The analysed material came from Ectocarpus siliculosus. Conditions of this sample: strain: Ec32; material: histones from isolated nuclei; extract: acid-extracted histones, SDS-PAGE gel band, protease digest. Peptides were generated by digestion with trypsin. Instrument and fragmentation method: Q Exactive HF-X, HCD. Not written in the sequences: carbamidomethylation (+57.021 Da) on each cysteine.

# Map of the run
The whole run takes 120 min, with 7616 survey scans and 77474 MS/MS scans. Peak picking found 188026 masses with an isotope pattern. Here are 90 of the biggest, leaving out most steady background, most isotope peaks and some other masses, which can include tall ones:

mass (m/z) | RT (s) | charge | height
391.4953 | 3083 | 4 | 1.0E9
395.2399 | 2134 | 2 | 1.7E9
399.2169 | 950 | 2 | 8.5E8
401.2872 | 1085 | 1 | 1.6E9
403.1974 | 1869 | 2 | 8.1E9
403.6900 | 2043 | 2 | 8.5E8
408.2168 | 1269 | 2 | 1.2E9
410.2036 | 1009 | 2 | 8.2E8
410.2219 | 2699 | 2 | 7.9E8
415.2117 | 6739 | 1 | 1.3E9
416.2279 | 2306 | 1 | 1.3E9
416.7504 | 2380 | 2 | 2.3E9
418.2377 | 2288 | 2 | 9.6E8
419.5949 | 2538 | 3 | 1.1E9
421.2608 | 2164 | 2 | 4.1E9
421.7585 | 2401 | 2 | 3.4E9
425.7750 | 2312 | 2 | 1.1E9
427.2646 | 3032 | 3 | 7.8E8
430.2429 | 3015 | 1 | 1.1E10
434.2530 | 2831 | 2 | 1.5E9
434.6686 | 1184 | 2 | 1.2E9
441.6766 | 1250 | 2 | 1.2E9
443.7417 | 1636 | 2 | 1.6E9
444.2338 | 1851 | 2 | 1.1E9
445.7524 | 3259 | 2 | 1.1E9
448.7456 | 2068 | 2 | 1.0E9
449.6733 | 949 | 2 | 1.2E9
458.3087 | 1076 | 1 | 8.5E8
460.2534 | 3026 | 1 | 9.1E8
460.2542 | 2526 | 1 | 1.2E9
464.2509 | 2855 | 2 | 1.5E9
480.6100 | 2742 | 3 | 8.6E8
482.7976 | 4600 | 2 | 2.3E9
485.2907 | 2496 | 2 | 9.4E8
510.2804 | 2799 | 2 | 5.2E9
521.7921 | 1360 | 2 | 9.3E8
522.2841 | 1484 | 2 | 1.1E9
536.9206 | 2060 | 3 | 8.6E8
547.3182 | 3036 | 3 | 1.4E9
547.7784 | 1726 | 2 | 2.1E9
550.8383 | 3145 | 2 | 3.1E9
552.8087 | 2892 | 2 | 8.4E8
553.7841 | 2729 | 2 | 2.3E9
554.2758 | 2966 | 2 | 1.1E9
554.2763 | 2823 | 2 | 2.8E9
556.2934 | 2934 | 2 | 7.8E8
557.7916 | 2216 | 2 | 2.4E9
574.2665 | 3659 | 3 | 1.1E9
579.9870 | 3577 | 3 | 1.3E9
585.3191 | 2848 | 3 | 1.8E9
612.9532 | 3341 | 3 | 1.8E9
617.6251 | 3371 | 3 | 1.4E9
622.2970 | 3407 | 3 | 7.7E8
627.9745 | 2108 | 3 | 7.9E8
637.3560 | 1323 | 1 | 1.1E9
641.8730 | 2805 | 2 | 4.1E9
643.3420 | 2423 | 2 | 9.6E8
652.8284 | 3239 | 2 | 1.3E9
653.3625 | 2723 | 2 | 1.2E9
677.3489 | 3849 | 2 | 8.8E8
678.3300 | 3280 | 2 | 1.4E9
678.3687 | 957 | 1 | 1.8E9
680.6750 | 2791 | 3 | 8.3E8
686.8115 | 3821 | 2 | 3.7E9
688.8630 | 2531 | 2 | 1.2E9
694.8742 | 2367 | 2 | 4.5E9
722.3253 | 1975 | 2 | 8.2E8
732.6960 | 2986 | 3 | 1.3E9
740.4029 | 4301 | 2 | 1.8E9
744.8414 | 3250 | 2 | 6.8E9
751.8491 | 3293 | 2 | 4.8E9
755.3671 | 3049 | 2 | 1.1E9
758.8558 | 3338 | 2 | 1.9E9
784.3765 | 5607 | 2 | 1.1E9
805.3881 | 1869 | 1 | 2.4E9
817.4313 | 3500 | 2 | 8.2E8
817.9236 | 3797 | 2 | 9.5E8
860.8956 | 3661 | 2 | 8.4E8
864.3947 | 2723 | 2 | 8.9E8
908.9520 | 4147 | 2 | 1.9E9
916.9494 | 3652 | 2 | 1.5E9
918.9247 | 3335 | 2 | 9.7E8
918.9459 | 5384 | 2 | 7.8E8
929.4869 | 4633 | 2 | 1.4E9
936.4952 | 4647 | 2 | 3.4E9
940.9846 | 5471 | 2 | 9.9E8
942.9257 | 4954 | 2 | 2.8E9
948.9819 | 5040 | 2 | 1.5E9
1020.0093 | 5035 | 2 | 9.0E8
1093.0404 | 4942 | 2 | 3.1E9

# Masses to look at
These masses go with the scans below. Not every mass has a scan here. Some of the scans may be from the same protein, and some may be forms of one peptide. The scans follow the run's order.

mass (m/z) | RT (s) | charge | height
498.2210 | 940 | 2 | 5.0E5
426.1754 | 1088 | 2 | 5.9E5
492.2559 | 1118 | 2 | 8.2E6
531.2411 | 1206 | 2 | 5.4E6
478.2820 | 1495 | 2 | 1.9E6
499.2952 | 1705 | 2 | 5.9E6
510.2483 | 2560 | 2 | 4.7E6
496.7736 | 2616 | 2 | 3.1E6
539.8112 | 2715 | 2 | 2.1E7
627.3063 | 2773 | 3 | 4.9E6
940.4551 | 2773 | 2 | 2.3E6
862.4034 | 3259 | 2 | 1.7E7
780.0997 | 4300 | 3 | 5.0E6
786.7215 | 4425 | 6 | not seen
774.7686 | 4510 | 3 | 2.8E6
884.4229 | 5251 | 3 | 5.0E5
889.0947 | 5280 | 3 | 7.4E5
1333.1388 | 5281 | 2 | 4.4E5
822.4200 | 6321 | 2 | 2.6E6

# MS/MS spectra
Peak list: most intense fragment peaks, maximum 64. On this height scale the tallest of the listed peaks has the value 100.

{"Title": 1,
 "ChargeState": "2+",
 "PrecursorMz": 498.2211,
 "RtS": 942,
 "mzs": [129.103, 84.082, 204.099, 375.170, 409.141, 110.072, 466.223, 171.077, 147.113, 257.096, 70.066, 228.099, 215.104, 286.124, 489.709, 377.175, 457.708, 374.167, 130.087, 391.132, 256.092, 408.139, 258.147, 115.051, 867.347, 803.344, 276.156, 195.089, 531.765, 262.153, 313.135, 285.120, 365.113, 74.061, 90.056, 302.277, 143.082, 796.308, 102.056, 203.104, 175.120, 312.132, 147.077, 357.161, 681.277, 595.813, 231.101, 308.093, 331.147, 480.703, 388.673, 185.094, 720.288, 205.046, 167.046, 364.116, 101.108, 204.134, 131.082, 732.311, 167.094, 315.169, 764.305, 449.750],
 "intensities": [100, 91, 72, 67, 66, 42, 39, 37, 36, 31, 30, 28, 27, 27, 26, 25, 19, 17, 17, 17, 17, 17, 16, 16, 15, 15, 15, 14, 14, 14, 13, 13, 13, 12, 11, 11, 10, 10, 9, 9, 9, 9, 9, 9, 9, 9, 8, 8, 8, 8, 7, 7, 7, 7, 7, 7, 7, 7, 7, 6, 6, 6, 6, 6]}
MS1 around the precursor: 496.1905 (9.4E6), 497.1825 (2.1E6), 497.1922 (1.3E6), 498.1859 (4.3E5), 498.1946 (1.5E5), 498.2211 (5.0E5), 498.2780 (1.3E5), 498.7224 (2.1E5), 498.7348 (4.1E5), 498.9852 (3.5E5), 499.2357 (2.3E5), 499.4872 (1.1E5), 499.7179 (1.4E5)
Assigned peaks: y1 = 147.11 | y2 = 276.16 | y5 = 681.28 | y6 = 796.31 | y7 = 867.35 | b3 = 315.17 | b6 = 720.29 | y1-H2O = 129.10 | y1-NH3 = 130.09 | y2-H2O = 258.15 | y6-CH4SO = 732.31 | y7-CH4SO = 803.34 | a1 = 101.11 | precursor-CH4SO++ = 466.22 | precursor-NH3++ = 489.71 | imm. K-NH3 = 84.08 | imm. E = 102.06
Assignment: KADM(ox)EEEK
Assignment confidence: strong
Protein: S-isoprenylcysteine O-methyltransferase (Esi_0053_0082, D8LPT1)

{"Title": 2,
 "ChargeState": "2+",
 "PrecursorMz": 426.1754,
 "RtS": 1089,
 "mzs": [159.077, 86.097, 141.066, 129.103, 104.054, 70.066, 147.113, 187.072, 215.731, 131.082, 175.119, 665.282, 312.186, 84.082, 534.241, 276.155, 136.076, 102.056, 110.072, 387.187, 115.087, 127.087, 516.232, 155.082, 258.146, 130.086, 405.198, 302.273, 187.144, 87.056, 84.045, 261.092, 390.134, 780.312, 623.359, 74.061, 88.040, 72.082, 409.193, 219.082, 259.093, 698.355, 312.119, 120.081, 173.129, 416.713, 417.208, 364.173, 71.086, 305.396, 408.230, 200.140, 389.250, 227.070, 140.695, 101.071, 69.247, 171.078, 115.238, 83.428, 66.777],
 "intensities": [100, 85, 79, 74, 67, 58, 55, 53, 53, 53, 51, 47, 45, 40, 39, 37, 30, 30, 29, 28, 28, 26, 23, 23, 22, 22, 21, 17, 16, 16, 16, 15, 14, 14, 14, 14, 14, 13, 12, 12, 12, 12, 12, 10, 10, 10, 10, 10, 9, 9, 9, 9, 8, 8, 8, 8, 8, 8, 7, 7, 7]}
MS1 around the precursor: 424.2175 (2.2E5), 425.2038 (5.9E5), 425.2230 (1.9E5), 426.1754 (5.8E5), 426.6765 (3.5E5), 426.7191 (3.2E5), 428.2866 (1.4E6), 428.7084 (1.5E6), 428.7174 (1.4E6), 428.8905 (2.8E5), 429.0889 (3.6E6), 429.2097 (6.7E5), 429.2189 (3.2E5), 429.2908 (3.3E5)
Assigned peaks: y1 = 147.11 | y2 = 276.16 | y3 = 405.20 | y4 = 534.24 | y5 = 665.28 | y6 = 780.31 | b2 = 187.07 | y1-H2O = 129.10 | y1-NH3 = 130.09 | y2-H2O = 258.15 | y3-H2O = 387.19 | y4-H2O = 516.23 | a2 = 159.08 | internal-MEE = 390.13 | imm. E-H2O = 84.05 | imm. K-NH3 = 84.08 | imm. D = 88.04 | imm. E = 102.06 | imm. M = 104.05
Assignment: ADMEEEK
Assignment confidence: very strong
Protein: S-isoprenylcysteine O-methyltransferase (Esi_0053_0082, D8LPT1)

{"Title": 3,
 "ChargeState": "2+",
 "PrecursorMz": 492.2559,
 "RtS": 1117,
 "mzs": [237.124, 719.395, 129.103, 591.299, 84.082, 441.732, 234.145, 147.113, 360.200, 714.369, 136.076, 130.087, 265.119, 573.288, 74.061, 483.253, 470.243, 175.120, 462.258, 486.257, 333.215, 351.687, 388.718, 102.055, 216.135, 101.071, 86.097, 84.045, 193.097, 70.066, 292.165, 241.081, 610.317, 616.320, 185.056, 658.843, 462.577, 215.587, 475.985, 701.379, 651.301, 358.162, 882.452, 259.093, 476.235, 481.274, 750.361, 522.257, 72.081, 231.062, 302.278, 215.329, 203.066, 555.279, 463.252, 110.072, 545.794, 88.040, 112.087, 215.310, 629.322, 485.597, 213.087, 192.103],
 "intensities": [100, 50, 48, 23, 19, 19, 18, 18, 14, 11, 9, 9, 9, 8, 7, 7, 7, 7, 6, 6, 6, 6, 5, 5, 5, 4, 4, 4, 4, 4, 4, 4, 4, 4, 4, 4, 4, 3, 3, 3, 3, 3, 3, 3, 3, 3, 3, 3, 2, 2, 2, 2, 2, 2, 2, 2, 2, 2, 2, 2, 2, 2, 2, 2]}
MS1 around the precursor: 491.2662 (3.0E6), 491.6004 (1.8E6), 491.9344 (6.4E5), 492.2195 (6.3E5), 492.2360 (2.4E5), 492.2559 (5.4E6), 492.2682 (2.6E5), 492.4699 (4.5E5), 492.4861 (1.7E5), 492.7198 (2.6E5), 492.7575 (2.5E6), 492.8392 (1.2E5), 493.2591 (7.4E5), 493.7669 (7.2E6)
Assigned peaks: y1 = 147.11 | y2 = 234.15 | y3 = 333.22 | y4 = 462.26 | y5 = 591.30 | y6 = 719.40 | y6++ = 360.20 | y7 = 882.45 | y7++ = 441.73 | b2 = 265.12 | b4 = 522.26 | b5 = 651.30 | b6 = 750.36 | y1-H2O = 129.10 | y1-NH3 = 130.09 | y2-H2O = 216.14 | y5-H2O = 573.29 | y6-H2O = 701.38 | y6-NH3++ = 351.69 | a1 = 74.06 | a2 = 237.12 | precursor-H2O++ = 483.25 | internal-EE-H2O = 241.08 | internal-EE = 259.09 | internal-YK = 292.17 | internal-EEV = 358.16 | internal-KEEV = 486.26 | imm. V = 72.08 | imm. E-H2O = 84.05 | imm. K-NH3 = 84.08 | imm. E = 102.06 | imm. Y = 136.08
Assignment: TYKEEVSK
Assignment confidence: very strong
Protein: S-isoprenylcysteine O-methyltransferase (Esi_0053_0082, D8LPT1)

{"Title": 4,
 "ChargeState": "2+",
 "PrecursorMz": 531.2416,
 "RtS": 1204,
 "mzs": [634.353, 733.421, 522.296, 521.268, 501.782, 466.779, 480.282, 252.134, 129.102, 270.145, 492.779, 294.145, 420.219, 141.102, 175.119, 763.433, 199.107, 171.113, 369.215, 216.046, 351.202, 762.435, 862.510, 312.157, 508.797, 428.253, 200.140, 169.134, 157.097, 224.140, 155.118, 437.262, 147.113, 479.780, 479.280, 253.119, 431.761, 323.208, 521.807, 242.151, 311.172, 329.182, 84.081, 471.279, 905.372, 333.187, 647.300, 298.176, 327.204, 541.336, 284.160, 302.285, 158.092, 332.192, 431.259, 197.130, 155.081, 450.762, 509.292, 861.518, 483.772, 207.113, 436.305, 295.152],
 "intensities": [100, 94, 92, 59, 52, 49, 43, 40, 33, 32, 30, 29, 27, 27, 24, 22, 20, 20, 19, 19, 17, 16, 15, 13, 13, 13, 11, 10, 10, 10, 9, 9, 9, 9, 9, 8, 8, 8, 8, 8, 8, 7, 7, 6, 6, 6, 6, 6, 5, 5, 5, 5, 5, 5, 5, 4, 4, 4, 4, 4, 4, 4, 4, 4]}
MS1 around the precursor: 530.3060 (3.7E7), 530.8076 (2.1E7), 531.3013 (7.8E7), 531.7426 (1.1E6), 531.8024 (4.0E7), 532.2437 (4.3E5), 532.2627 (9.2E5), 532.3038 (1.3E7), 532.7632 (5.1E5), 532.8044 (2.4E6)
Assigned peaks: y1 = 147.11 | y3 = 332.19 | y6 = 647.30 | b2 = 157.10 | y2-H2O = 200.14 | a2 = 129.10 | imm. K-NH3 = 84.08
Assignment: GVEEDEANAK
Assignment confidence: strong
Protein: Sm protein F (SmF, D7FWG1)

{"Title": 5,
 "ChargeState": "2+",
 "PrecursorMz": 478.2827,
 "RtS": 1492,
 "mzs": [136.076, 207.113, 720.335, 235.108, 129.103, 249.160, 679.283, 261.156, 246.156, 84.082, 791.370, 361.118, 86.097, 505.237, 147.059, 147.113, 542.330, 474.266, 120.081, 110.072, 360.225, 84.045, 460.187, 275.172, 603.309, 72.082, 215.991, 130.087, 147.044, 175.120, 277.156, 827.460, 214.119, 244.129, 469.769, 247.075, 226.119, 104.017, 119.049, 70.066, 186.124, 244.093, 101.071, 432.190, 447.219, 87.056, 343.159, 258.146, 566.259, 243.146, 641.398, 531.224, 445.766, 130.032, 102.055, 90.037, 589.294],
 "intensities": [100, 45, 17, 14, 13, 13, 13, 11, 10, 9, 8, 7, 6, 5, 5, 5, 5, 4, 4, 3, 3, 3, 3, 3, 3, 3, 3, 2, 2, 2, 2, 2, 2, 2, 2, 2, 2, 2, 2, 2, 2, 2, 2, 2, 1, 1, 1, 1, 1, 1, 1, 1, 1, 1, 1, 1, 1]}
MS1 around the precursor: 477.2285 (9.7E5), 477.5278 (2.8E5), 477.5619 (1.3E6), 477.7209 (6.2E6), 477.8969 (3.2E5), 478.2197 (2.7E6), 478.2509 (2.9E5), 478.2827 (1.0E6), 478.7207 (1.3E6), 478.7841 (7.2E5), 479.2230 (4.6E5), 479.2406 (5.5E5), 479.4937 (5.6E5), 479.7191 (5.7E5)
Assigned peaks: y1 = 147.11 | y3 = 275.17 | y6 = 542.33 | y7 = 641.40 | y9 = 827.46 | b2 = 186.12 | y1-H2O = 129.10 | y1-NH3 = 130.09 | y3-NH3 = 258.15 | precursor-NH3++ = 469.77 | imm. P = 70.07 | imm. V = 72.08 | imm. E-H2O = 84.05 | imm. K-NH3 = 84.08 | imm. L/I = 86.10 | imm. E = 102.06
Assignment: KGEVPGIGAK
Assignment confidence: strong
Protein: Crossover junction endonuclease MUS81-like HHH domain-containing protein (Esi_0073_0048, D7G694)

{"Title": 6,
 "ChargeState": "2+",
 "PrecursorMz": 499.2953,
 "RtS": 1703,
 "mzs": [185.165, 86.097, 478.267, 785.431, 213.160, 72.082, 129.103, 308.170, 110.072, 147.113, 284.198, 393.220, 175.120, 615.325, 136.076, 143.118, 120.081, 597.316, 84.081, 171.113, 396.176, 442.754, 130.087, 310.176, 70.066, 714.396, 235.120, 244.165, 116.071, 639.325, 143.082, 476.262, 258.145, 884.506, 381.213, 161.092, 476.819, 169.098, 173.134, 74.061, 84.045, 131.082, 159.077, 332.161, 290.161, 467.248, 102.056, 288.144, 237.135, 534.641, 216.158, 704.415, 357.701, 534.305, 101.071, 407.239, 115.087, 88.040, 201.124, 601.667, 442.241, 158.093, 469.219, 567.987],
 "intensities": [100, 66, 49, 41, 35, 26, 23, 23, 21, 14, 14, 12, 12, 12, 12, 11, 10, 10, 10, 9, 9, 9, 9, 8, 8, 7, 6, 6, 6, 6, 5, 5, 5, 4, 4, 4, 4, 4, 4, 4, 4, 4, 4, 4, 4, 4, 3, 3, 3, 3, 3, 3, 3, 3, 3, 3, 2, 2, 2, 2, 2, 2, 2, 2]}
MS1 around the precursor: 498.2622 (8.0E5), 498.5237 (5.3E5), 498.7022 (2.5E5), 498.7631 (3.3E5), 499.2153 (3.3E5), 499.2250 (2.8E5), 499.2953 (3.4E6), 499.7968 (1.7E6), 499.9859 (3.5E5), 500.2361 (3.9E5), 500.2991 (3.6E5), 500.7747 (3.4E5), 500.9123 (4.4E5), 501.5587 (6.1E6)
Assigned peaks: y1 = 147.11 | y2 = 310.18 | y3 = 381.21 | y4 = 478.27 | y5 = 615.33 | y5++ = 308.17 | y6 = 714.40 | y6++ = 357.70 | y7 = 785.43 | y7++ = 393.22 | y8 = 884.51 | y8++ = 442.75 | b2 = 213.16 | b3 = 284.20 | y1-H2O = 129.10 | y1-NH3 = 130.09 | a2 = 185.17 | internal-VA-CO = 143.12 | internal-PA = 169.10 | internal-VA = 171.11 | internal-HP = 235.12 | internal-VH = 237.14 | internal-PAY = 332.16 | internal-VAVH = 407.24 | internal-HPAY = 469.22 | imm. P = 70.07 | imm. V = 72.08 | imm. K-NH3 = 84.08 | imm. L/I = 86.10 | imm. H = 110.07 | imm. Y = 136.08
Assignment: LVAVHPAYK
Assignment confidence: very strong
Protein: S-isoprenylcysteine O-methyltransferase (Esi_0053_0082, D8LPT1)

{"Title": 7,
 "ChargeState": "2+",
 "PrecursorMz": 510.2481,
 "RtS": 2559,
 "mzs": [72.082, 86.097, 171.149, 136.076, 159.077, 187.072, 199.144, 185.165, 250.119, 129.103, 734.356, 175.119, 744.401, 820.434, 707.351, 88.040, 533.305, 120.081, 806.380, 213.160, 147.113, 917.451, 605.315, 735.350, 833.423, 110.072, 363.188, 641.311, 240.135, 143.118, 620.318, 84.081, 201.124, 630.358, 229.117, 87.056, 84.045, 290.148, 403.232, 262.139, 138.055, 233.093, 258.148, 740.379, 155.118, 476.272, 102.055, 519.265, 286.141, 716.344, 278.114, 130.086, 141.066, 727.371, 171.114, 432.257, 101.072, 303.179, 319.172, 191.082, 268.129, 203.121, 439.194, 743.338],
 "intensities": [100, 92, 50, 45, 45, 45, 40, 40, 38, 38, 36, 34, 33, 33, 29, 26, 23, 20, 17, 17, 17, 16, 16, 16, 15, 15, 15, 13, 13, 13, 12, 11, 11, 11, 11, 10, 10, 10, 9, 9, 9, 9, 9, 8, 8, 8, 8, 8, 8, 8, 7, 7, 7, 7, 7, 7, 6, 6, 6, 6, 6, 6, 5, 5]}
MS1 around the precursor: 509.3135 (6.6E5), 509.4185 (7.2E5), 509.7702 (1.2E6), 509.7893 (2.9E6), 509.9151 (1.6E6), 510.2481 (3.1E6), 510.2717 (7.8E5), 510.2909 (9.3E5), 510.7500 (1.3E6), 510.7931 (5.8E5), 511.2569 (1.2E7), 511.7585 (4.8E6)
Assigned peaks: y1 = 147.11 | y2 = 262.14 | y3 = 363.19 | y4 = 476.27 | y5 = 605.32 | y6 = 734.36 | y7 = 833.42 | b2 = 187.07 | b3 = 286.14 | y1-H2O = 129.10 | y1-NH3 = 130.09 | y6-H2O = 716.34 | b3-H2O = 268.13 | a1 = 88.04 | a2 = 159.08 | a3 = 258.15 | imm. V = 72.08 | imm. E-H2O = 84.05 | imm. K-NH3 = 84.08 | imm. L/I = 86.10 | imm. E = 102.06
Assignment: DAVEELTDK
Assignment confidence: very strong
Protein: Crossover junction endonuclease MUS81-like HHH domain-containing protein (Esi_0073_0048, D7G694)

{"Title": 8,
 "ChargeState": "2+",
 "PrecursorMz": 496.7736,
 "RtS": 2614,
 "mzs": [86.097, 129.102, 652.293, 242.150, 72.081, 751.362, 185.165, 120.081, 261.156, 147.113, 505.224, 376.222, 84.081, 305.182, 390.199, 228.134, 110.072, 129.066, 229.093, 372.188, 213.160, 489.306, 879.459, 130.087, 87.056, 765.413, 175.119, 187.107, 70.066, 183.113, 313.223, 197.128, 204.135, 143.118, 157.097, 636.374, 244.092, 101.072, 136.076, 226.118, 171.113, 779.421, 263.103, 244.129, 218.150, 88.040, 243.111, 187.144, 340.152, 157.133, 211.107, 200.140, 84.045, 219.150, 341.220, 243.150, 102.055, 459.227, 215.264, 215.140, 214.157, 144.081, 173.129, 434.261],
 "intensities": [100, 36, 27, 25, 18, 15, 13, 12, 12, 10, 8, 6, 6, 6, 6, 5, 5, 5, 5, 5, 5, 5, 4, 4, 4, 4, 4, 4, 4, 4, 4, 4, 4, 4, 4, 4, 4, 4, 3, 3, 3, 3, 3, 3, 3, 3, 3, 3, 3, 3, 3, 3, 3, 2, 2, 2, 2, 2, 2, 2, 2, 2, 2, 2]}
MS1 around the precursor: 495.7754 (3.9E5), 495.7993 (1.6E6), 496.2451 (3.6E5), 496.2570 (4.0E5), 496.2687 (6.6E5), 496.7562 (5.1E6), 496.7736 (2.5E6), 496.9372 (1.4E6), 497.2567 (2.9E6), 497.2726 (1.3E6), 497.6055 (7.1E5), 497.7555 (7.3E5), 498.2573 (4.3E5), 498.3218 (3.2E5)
Assigned peaks: y1 = 147.11 | y2 = 204.14 | y3 = 305.18 | y4 = 376.22 | y5 = 489.31 | y6 = 636.37 | y7 = 765.41 | y8 = 879.46 | b2 = 228.13 | y1-H2O = 129.10 | y1-NH3 = 130.09 | y2-NH3 = 187.11 | b2-NH3 = 211.11 | b3-NH3 = 340.15 | a2 = 200.14 | imm. E-H2O = 84.05 | imm. K-NH3 = 84.08 | imm. L/I = 86.10 | imm. N = 87.06 | imm. E = 102.06 | imm. F = 120.08
Assignment: INEFLATGK
Assignment confidence: very strong
Protein: Crossover junction endonuclease MUS81-like HHH domain-containing protein (Esi_0073_0048, D7G694)

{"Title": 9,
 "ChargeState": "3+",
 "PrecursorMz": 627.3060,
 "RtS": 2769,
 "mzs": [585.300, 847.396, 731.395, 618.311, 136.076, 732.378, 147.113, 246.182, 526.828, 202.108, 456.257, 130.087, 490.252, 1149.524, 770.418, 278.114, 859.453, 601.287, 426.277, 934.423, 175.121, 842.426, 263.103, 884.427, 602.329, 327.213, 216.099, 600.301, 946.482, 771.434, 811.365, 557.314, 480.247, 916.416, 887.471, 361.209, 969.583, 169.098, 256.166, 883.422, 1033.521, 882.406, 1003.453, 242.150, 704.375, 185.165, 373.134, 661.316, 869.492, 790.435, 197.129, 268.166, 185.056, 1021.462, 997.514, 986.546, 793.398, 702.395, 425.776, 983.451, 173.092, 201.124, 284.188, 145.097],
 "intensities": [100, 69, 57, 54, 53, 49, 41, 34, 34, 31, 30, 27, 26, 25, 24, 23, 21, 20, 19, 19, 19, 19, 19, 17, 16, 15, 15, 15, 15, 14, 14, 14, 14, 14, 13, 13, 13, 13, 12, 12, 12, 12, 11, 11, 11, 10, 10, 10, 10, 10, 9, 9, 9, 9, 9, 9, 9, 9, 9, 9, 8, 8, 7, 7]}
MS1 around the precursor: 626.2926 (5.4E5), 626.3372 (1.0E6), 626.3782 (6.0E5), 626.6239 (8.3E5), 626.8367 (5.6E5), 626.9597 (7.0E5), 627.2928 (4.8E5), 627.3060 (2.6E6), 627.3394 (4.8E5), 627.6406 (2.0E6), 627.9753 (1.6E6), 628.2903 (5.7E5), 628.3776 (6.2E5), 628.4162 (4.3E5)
Assigned peaks: y1 = 147.11 | y2 = 246.18 | y3 = 361.21 | y4 = 490.25 | y5 = 618.31 | y6 = 731.40 | y7 = 859.45 | y8 = 946.48 | y9 = 1033.52 | b3 = 327.21 | b4 = 456.26 | b5 = 585.30 | b7 = 847.40 | b8 = 934.42 | b9 = 1021.46 | b10 = 1149.52 | y1-NH3 = 130.09 | y5-H2O = 600.30 | y5-NH3 = 601.29 | y7-NH3 = 842.43 | b8-H2O = 916.42 | b9-H2O = 1003.45 | internal-SQ = 216.10 | internal-QI = 242.15 | internal-FD = 263.10 | internal-QED = 373.13
Assignment: RAVEEFDSSQIQEDVK
Assignment confidence: very strong
Protein: S-isoprenylcysteine O-methyltransferase (Esi_0053_0082, D8LPT1)

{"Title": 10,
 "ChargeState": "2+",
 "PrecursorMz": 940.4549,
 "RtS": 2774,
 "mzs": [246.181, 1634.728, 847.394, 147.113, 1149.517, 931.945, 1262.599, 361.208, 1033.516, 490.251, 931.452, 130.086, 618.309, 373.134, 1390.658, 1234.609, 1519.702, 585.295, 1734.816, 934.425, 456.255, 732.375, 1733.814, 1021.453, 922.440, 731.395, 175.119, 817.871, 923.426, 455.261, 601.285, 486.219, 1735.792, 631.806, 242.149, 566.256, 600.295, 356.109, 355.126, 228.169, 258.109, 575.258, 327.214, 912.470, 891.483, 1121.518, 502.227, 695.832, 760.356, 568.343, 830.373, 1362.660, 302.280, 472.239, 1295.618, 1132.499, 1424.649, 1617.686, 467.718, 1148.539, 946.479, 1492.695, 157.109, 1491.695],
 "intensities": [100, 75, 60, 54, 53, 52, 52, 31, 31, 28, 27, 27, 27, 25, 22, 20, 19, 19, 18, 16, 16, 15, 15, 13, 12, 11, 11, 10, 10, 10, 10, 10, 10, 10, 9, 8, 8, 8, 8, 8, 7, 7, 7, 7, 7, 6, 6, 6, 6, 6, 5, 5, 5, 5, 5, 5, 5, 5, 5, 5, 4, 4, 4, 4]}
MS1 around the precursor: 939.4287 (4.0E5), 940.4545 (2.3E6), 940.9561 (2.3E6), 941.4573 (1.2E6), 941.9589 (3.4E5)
Same neutral mass as scan 9, in a different charge state and at about the same time. The peaks in common include scan 9's y1, y2, y3, y4, y5, y6, y8 and y9.
Assigned peaks: y1 = 147.11 | y2 = 246.18 | y3 = 361.21 | y4 = 490.25 | y5 = 618.31 | y6 = 731.40 | y8 = 946.48 | y9 = 1033.52 | y10 = 1148.54 | y11 = 1295.62 | y12 = 1424.65 | b3 = 327.21 | b4 = 456.26 | b5 = 585.30 | b6 = 732.38 | b7 = 847.39 | b8 = 934.43 | b8++ = 467.72 | b9 = 1021.45 | b10 = 1149.52 | b10++ = 575.26 | b11 = 1262.60 | b11++ = 631.81 | b12 = 1390.66 | b12++ = 695.83 | b13 = 1519.70 | b13++ = 760.36 | b14 = 1634.73 | b14++ = 817.87 | b15 = 1733.81 | y1-NH3 = 130.09 | y2-H2O = 228.17 | y4-H2O = 472.24 | y5-H2O = 600.30 | y5-NH3 = 601.29 | b7-NH3 = 830.37 | b9-H2O++ = 502.23 | b10-NH3 = 1132.50 | b10-H2O++ = 566.26 | b14-NH3 = 1617.69 | a10 = 1121.52 | a11 = 1234.61 | a12 = 1362.66 | precursor-H2O++ = 931.45 | precursor-NH3++ = 931.95 | internal-QI = 242.15 | internal-QE = 258.11 | internal-QED-H2O = 355.13 | internal-QED = 373.13 | internal-IQED = 486.22 | b15 isotope = 1734.82
Assignment: RAVEEFDSSQIQEDVK
Assignment confidence: very strong
Protein: S-isoprenylcysteine O-methyltransferase (Esi_0053_0082, D8LPT1)

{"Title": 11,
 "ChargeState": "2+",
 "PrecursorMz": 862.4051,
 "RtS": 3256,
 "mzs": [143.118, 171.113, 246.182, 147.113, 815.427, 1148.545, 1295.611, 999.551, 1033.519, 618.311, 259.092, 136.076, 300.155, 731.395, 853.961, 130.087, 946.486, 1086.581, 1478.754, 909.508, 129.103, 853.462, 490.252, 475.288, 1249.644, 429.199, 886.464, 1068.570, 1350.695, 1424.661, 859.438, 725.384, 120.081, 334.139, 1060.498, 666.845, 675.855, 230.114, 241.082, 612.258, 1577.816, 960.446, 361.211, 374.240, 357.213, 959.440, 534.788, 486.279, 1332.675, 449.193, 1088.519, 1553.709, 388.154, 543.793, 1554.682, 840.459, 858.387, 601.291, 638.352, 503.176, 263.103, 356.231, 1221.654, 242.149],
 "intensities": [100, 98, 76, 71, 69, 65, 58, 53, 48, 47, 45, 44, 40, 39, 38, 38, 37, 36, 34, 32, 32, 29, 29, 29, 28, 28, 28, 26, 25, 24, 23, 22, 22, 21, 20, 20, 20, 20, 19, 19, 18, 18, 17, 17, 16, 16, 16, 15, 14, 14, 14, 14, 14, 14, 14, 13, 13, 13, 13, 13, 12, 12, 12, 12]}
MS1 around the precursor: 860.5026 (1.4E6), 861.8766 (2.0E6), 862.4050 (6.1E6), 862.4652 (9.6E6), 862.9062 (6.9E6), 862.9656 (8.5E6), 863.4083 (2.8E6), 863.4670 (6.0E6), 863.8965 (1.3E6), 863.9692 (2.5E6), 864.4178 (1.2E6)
Compared with scan 10, the neutral mass is about 156.10 Da lighter. Shared peaks include scan 10's y4, y5, y6, y8, y9, y10, y11 and y12. Shifted by that mass: scan 10's b3 to 171.11 (b2 here), b4 to 300.16 (b3 here), b5 to 429.20 (b4 here).
Assigned peaks: y1 = 147.11 | y2 = 246.18 | y3 = 361.21 | y4 = 490.25 | y5 = 618.31 | y6 = 731.40 | y8 = 946.49 | y9 = 1033.52 | y10 = 1148.55 | y11 = 1295.61 | y12 = 1424.66 | y13 = 1553.71 | b2 = 171.11 | b3 = 300.16 | b4 = 429.20 | y1-H2O = 129.10 | y1-NH3 = 130.09 | a2 = 143.12 | internal-EE-H2O = 241.08 | internal-QI = 242.15 | internal-EE = 259.09 | internal-FD = 263.10 | imm. F = 120.08
Assignment: AVEEFDSSQIQEDVK
Assignment confidence: very strong
Protein: S-isoprenylcysteine O-methyltransferase (Esi_0053_0082, D8LPT1)

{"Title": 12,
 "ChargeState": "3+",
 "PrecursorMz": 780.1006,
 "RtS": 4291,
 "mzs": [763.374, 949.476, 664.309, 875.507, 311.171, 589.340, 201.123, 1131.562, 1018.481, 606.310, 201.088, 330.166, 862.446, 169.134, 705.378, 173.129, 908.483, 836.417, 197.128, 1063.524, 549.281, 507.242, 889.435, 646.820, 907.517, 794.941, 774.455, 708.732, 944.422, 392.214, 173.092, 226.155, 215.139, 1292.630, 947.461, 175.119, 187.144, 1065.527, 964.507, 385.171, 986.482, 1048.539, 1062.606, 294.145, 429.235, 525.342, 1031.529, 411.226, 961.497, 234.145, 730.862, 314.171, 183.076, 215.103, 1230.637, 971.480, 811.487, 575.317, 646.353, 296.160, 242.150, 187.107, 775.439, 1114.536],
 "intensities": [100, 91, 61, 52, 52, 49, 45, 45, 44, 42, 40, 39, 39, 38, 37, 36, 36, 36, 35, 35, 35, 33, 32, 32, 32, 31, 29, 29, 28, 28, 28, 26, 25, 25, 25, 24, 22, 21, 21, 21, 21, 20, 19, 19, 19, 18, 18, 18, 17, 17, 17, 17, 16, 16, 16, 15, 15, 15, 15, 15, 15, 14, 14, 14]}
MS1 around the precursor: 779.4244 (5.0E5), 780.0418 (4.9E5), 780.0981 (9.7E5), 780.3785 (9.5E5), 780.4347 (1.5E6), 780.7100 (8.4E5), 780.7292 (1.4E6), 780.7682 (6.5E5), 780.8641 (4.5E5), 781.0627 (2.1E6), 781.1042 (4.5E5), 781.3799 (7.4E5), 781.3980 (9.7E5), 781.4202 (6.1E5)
Assigned peaks: y5 = 589.34 | y7 = 774.46 | y8 = 875.51 | y14++ = 794.94 | y16++ = 907.52 | y19++ = 1062.61 | y19+++ = 708.73 | b2 = 215.10 | b4 = 411.23 | y5-CH4SO = 525.34 | b3-H2O = 294.15 | a2 = 187.11
Assignment: (ac)-ATPVNPKPFLNELTGKPVM(ox)VK
Assignment confidence: strong
Protein: Sm protein F (SmF, D7FWG1)
Looks chimeric with: EALMTTVHAM(ox)TATQMVVDGTSK (3+, m/z 780.04): b2 = 201.09 | y2 = 234.15 | b3 = 314.17 | y4 = 392.21 | y5 = 507.24 | y6 = 606.31 | y7 = 705.38 | y8 = 836.42 | y10 = 1065.53

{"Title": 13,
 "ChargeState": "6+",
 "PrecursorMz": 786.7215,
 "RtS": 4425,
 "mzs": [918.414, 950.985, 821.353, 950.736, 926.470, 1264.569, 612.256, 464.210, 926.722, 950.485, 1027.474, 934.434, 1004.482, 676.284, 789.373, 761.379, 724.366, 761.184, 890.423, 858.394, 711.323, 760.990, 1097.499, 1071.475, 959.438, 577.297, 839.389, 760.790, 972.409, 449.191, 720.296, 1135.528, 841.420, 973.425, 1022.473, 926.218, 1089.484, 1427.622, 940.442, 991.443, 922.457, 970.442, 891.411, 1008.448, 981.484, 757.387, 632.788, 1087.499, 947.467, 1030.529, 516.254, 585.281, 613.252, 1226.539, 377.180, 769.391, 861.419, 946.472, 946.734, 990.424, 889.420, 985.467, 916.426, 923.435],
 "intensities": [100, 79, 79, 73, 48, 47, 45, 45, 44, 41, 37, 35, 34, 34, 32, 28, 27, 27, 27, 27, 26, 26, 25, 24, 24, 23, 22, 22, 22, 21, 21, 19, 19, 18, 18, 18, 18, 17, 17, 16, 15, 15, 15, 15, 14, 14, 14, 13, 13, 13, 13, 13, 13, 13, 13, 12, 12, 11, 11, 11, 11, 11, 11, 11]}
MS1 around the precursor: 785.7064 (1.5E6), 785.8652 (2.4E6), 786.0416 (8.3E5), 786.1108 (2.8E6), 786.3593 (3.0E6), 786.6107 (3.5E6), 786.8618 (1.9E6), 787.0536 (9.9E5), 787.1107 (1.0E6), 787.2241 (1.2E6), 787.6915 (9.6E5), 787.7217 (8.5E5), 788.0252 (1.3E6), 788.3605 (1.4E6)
Assigned peaks: none
Assignment: not identified
Several fragments fit a peptide of similar m/z: IYGAHVAEYMEYLTEEDEAK (3+, m/z 787.69): y7 = 821.35 | b8 = 841.42 | y8 = 934.43 | b9 = 1004.48 | y9 = 1097.50 | b10 = 1135.53 | y10 = 1226.54 | b11 = 1264.57 | b12 = 1427.62

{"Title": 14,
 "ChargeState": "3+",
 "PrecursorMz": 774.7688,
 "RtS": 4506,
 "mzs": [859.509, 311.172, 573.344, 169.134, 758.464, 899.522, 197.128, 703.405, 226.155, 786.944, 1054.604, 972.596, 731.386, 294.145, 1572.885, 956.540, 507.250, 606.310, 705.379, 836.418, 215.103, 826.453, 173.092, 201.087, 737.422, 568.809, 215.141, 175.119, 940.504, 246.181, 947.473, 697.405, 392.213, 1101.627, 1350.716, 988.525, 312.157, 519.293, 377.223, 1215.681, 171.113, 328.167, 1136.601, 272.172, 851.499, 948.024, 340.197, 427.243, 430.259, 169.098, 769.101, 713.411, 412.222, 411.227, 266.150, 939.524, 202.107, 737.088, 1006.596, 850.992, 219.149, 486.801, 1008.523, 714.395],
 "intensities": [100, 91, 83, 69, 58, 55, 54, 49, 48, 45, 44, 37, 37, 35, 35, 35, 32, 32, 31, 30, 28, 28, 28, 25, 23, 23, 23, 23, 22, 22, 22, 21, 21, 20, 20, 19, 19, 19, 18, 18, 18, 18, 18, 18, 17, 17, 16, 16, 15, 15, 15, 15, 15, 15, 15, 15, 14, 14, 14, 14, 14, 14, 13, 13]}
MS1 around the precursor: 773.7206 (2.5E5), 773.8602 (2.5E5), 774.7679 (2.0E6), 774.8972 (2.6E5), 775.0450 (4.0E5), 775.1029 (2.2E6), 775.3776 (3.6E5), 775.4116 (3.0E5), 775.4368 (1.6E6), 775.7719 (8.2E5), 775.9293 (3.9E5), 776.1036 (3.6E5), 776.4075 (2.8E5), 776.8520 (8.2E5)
Relative to scan 12, this peptide measures about 16.00 Da lighter. Shared peaks include that scan's b2 and b4. Moved by the same mass, divided by the ion's charge: that scan's y5 to 573.34, y7 to 758.46, y8 to 859.51, y14++ to 786.94, y16++ to 899.52.
Assigned peaks: y2 = 246.18 | y3 = 377.22 | y5 = 573.34 | y7 = 758.46 | y8 = 859.51 | y8++ = 430.26 | y9 = 972.60 | y9++ = 486.80 | y10 = 1101.63 | y11 = 1215.68 | y14 = 1572.89 | y14++ = 786.94 | y15++ = 850.99 | y16++ = 899.52 | y17++ = 956.54 | y19++ = 1054.60 | y19+++ = 703.41 | y20+++ = 737.09 | b2 = 215.10 | b3 = 312.16 | b4 = 411.23 | b12 = 1350.72 | y17-NH3++ = 948.02 | b3-H2O = 294.15 | precursor-NH3+++ = 769.10 | internal-PV-CO = 169.13 | internal-PV = 197.13 | internal-LT = 215.14 | internal-PK = 226.16 | internal-PVN = 311.17 | internal-PVM = 328.17 | internal-NPK = 340.20 | internal-TPVN = 412.22 | internal-PKPFLN = 697.41 | y20+++ isotope = 737.42 | y15++ isotope = 851.50
Assignment: (ac)-ATPVNPKPFLNELTGKPVMVK
Assignment confidence: very strong
Protein: Sm protein F (SmF, D7FWG1)

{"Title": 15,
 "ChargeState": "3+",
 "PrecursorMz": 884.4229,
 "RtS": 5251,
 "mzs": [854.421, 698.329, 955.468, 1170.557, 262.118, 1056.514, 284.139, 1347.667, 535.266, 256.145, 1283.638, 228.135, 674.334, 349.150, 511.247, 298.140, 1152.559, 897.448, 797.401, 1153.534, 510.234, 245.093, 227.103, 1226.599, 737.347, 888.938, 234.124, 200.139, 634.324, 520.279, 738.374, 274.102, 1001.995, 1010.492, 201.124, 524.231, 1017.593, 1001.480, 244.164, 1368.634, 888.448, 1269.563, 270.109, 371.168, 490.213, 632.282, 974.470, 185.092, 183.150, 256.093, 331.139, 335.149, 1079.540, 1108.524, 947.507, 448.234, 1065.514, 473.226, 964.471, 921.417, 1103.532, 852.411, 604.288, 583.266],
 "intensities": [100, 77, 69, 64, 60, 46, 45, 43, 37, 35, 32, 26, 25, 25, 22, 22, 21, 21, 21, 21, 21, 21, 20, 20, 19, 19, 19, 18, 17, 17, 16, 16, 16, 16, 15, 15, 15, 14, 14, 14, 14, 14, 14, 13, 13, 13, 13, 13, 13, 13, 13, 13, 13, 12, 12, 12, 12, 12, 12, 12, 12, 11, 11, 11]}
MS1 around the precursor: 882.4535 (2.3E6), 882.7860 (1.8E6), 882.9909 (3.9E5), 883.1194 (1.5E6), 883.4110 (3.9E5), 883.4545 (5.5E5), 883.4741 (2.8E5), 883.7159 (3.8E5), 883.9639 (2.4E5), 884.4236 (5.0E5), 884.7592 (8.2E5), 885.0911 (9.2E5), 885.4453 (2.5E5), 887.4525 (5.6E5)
Assigned peaks: y2 = 335.15 | y3 = 448.23 | y4 = 535.27 | y5 = 698.33 | y6 = 797.40 | y7 = 854.42 | y8 = 955.47 | y9 = 1056.51 | y10 = 1170.56 | y11 = 1283.64 | y17++ = 897.45 | y19++ = 1010.49 | y20++ = 1103.53 | b2 = 262.12 | b3 = 349.15 | b5 = 632.28 | b12 = 1269.56 | b13 = 1368.63 | y10-NH3 = 1153.53 | y17-H2O++ = 888.45 | y17-NH3++ = 888.94 | y19-H2O++ = 1001.48 | b2-NH3 = 245.09 | b3-H2O = 331.14 | a2 = 234.12 | a5 = 604.29 | internal-SP = 185.09 | internal-LN-CO = 200.14 | internal-SL = 201.12 | internal-PE = 227.10 | internal-LN = 228.14 | internal-PW-CO = 256.15 | internal-PW = 284.14 | internal-EPA = 298.14 | internal-SPW = 371.17 | internal-PWPE = 510.23 | internal-PEPAE = 524.23
Assignment: NFSPWPEPAEGGVLNTTGVYSLCR
Assignment confidence: very strong
Protein: S-isoprenylcysteine O-methyltransferase (Esi_0053_0082, D8LPT1)

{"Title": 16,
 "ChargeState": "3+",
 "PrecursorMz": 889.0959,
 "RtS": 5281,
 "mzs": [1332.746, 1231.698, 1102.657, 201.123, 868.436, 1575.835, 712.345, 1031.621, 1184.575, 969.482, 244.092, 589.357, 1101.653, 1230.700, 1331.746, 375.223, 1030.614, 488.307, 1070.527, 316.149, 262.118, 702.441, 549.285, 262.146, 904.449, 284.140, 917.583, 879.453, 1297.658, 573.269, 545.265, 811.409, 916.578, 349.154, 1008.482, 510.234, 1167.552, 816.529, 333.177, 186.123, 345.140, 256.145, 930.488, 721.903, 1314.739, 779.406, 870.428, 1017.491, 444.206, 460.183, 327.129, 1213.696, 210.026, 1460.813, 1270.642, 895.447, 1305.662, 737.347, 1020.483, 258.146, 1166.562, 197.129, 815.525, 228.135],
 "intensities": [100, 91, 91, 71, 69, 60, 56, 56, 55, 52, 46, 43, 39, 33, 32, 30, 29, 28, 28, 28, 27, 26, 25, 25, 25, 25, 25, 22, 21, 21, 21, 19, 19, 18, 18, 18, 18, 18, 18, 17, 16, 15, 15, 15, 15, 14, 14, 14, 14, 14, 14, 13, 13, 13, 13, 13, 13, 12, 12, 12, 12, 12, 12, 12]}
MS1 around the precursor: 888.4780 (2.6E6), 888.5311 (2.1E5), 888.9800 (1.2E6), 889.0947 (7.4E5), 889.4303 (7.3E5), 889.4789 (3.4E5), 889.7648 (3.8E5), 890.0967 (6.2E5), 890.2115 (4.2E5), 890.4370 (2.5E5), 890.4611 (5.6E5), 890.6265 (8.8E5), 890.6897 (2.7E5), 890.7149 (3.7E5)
Compared with scan 15, the neutral mass is about 14.02 Da heavier. Recurring here: scan 15's b2 and b3. Moved by the same mass: scan 15's y4 to 549.29, y5 to 712.35, y6 to 811.41, y7 to 868.44, y8 to 969.48.
Assigned peaks: y4 = 549.29 | y5 = 712.35 | y6 = 811.41 | y7 = 868.44 | y8 = 969.48 | y9 = 1070.53 | y10 = 1184.58 | y11 = 1297.66 | y17++ = 904.45 | y19++ = 1017.49 | b2 = 262.12 | b3 = 349.15 | y10-H2O = 1166.56 | y10-NH3 = 1167.55 | y17-H2O++ = 895.45 | internal-EGG = 244.09 | internal-TGV = 258.15 | internal-PWPE = 510.23
Assignment: NFSPWPEPAEGGVLNTTGVYSLCR(me)
Assignment confidence: strong
Protein: S-isoprenylcysteine O-methyltransferase (Esi_0053_0082, D8LPT1)

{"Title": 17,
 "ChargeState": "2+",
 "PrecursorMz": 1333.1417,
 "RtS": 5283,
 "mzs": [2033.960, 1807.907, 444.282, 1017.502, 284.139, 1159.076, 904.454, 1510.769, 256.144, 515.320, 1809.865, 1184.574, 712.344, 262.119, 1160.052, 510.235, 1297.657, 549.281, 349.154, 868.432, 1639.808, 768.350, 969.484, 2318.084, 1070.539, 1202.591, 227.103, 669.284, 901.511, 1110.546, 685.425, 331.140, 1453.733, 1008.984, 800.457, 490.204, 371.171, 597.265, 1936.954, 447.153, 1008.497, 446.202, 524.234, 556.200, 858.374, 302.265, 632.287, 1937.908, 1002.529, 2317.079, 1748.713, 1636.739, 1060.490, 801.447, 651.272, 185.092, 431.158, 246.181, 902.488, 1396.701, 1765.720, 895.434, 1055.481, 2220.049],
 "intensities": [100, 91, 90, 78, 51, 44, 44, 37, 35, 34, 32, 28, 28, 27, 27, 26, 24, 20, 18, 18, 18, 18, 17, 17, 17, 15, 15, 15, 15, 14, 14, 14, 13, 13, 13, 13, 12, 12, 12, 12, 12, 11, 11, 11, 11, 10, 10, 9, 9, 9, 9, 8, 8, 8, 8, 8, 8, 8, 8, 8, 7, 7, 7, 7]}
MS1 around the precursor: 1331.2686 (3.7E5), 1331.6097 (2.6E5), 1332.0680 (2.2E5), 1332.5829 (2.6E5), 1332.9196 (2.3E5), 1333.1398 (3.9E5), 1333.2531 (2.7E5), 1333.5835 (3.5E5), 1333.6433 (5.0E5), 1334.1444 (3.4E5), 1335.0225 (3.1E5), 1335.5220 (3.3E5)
The same neutral mass as scan 16, at another charge and at about the same time. The peaks in common include that scan's y5, y7, y8, y9, y10, y11, y17++ and y19++.
Assigned peaks: y4 = 549.28 | y5 = 712.34 | y7 = 868.43 | y8 = 969.48 | y9 = 1070.54 | y10 = 1184.57 | y11 = 1297.66 | y12 = 1396.70 | y13 = 1453.73 | y14 = 1510.77 | y15 = 1639.81 | y17 = 1807.91 | y17++ = 904.45 | y18 = 1936.95 | y19 = 2033.96 | y19++ = 1017.50 | y20 = 2220.05 | y20++ = 1110.55 | y21++ = 1159.08 | y22++ = 1202.59 | b2 = 262.12 | b3 = 349.15 | b4 = 446.20 | b5 = 632.29 | b7 = 858.37 | b22 = 2317.08 | y17-H2O++ = 895.43 | y19-H2O++ = 1008.50 | y19-NH3++ = 1008.98 | b3-H2O = 331.14 | internal-SP = 185.09 | internal-PE = 227.10 | internal-PW-CO = 256.14 | internal-PW = 284.14 | internal-SPW = 371.17 | internal-PWPE = 510.24 | internal-PEPAE = 524.23 | b22 isotope = 2318.08
Assignment: NFSPWPEPAEGGVLNTTGVYSLCR(me)
Assignment confidence: strong
Protein: S-isoprenylcysteine O-methyltransferase (Esi_0053_0082, D8LPT1)

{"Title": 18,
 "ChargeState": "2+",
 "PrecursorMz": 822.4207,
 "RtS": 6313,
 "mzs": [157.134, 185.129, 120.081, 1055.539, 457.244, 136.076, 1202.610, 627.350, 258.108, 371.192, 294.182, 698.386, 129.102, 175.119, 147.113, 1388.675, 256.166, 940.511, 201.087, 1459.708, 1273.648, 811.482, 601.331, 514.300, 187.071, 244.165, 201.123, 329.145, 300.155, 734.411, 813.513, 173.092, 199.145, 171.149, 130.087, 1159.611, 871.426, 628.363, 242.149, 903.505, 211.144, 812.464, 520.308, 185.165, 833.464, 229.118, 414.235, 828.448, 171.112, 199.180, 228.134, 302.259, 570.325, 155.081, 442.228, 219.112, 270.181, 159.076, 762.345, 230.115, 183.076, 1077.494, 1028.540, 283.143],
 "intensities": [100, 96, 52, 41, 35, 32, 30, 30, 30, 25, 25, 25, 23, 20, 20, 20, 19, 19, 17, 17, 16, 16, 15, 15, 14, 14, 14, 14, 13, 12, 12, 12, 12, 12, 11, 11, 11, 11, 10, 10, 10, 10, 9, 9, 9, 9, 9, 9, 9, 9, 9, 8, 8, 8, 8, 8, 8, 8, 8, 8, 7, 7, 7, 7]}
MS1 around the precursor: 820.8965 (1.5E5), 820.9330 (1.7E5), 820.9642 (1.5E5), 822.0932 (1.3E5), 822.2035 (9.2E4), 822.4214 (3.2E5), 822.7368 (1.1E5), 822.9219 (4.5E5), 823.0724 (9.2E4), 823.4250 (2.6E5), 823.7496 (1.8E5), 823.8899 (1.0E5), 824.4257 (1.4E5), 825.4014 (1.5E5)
Assigned peaks: y1 = 147.11 | y2 = 294.18 | y3 = 457.24 | y4 = 570.33 | y5 = 627.35 | y6 = 698.39 | y8 = 940.51 | y9 = 1055.54 | y10 = 1202.61 | y11 = 1273.65 | y12 = 1388.68 | y13 = 1459.71 | b2 = 185.13 | b3 = 256.17 | b4 = 371.19 | b5 = 442.23 | y1-H2O = 129.10 | y1-NH3 = 130.09 | a2 = 157.13 | a5 = 414.24 | internal-AD-CO = 159.08 | internal-GL = 171.11 | internal-AD = 187.07 | internal-AF = 219.11 | internal-LAG = 242.15 | internal-ADA = 258.11 | internal-LAD = 300.16 | imm. F = 120.08 | imm. Y = 136.08
Assignment: ALADAFDELAGLYFK
Assignment confidence: very strong
Protein: Crossover junction endonuclease MUS81-like HHH domain-containing protein (Esi_0073_0048, D7G694)

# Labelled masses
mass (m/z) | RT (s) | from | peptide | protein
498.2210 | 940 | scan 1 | KADM(ox)EEEK | S-isoprenylcysteine O-methyltransferase (D8LPT1)
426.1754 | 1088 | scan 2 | ADMEEEK | S-isoprenylcysteine O-methyltransferase (D8LPT1)
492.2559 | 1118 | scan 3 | TYKEEVSK | S-isoprenylcysteine O-methyltransferase (D8LPT1)
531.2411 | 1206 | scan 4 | GVEEDEANAK | SmF
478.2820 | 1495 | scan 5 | KGEVPGIGAK | Crossover junction endonuclease MUS81-like HHH domain-containing protein (D7G694)
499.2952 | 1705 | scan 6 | LVAVHPAYK | S-isoprenylcysteine O-methyltransferase (D8LPT1)
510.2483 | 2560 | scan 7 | DAVEELTDK | Crossover junction endonuclease MUS81-like HHH domain-containing protein (D7G694)
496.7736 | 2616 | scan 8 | INEFLATGK | Crossover junction endonuclease MUS81-like HHH domain-containing protein (D7G694)
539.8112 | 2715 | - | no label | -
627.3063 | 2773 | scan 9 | RAVEEFDSSQIQEDVK | S-isoprenylcysteine O-methyltransferase (D8LPT1)
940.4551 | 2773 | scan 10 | RAVEEFDSSQIQEDVK | S-isoprenylcysteine O-methyltransferase (D8LPT1)
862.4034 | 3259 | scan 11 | AVEEFDSSQIQEDVK | S-isoprenylcysteine O-methyltransferase (D8LPT1)
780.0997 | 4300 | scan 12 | (ac)-ATPVNPKPFLNELTGKPVM(ox)VK | SmF
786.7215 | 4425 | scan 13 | no label | -
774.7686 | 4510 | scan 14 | (ac)-ATPVNPKPFLNELTGKPVMVK | SmF
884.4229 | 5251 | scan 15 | NFSPWPEPAEGGVLNTTGVYSLCR | S-isoprenylcysteine O-methyltransferase (D8LPT1)
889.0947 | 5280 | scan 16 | NFSPWPEPAEGGVLNTTGVYSLCR(me) | S-isoprenylcysteine O-methyltransferase (D8LPT1)
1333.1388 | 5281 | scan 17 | NFSPWPEPAEGGVLNTTGVYSLCR(me) | S-isoprenylcysteine O-methyltransferase (D8LPT1)
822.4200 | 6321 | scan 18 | ALADAFDELAGLYFK | Crossover junction endonuclease MUS81-like HHH domain-containing protein (D7G694)

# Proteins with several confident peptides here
- Scans 1, 2, 3, 6, 9, 10, 11, 15, 16 and 17: 7 peptides of S-isoprenylcysteine O-methyltransferase (Esi_0053_0082, D8LPT1). These scans cover residues 52-67, 138-161 and 198-222 of its 228 residues.
- Scans 4, 12 and 14: 2 peptides of Sm protein F (SmF, D7FWG1). These scans cover residues 2-22 and 75-84 of its 101 residues.
- Scans 5, 7, 8 and 18: 4 peptides of Crossover junction endonuclease MUS81-like HHH domain-containing protein (Esi_0073_0048, D7G694). These scans cover residues 160-168, 202-216, 245-254 and 259-267 of its 280 residues.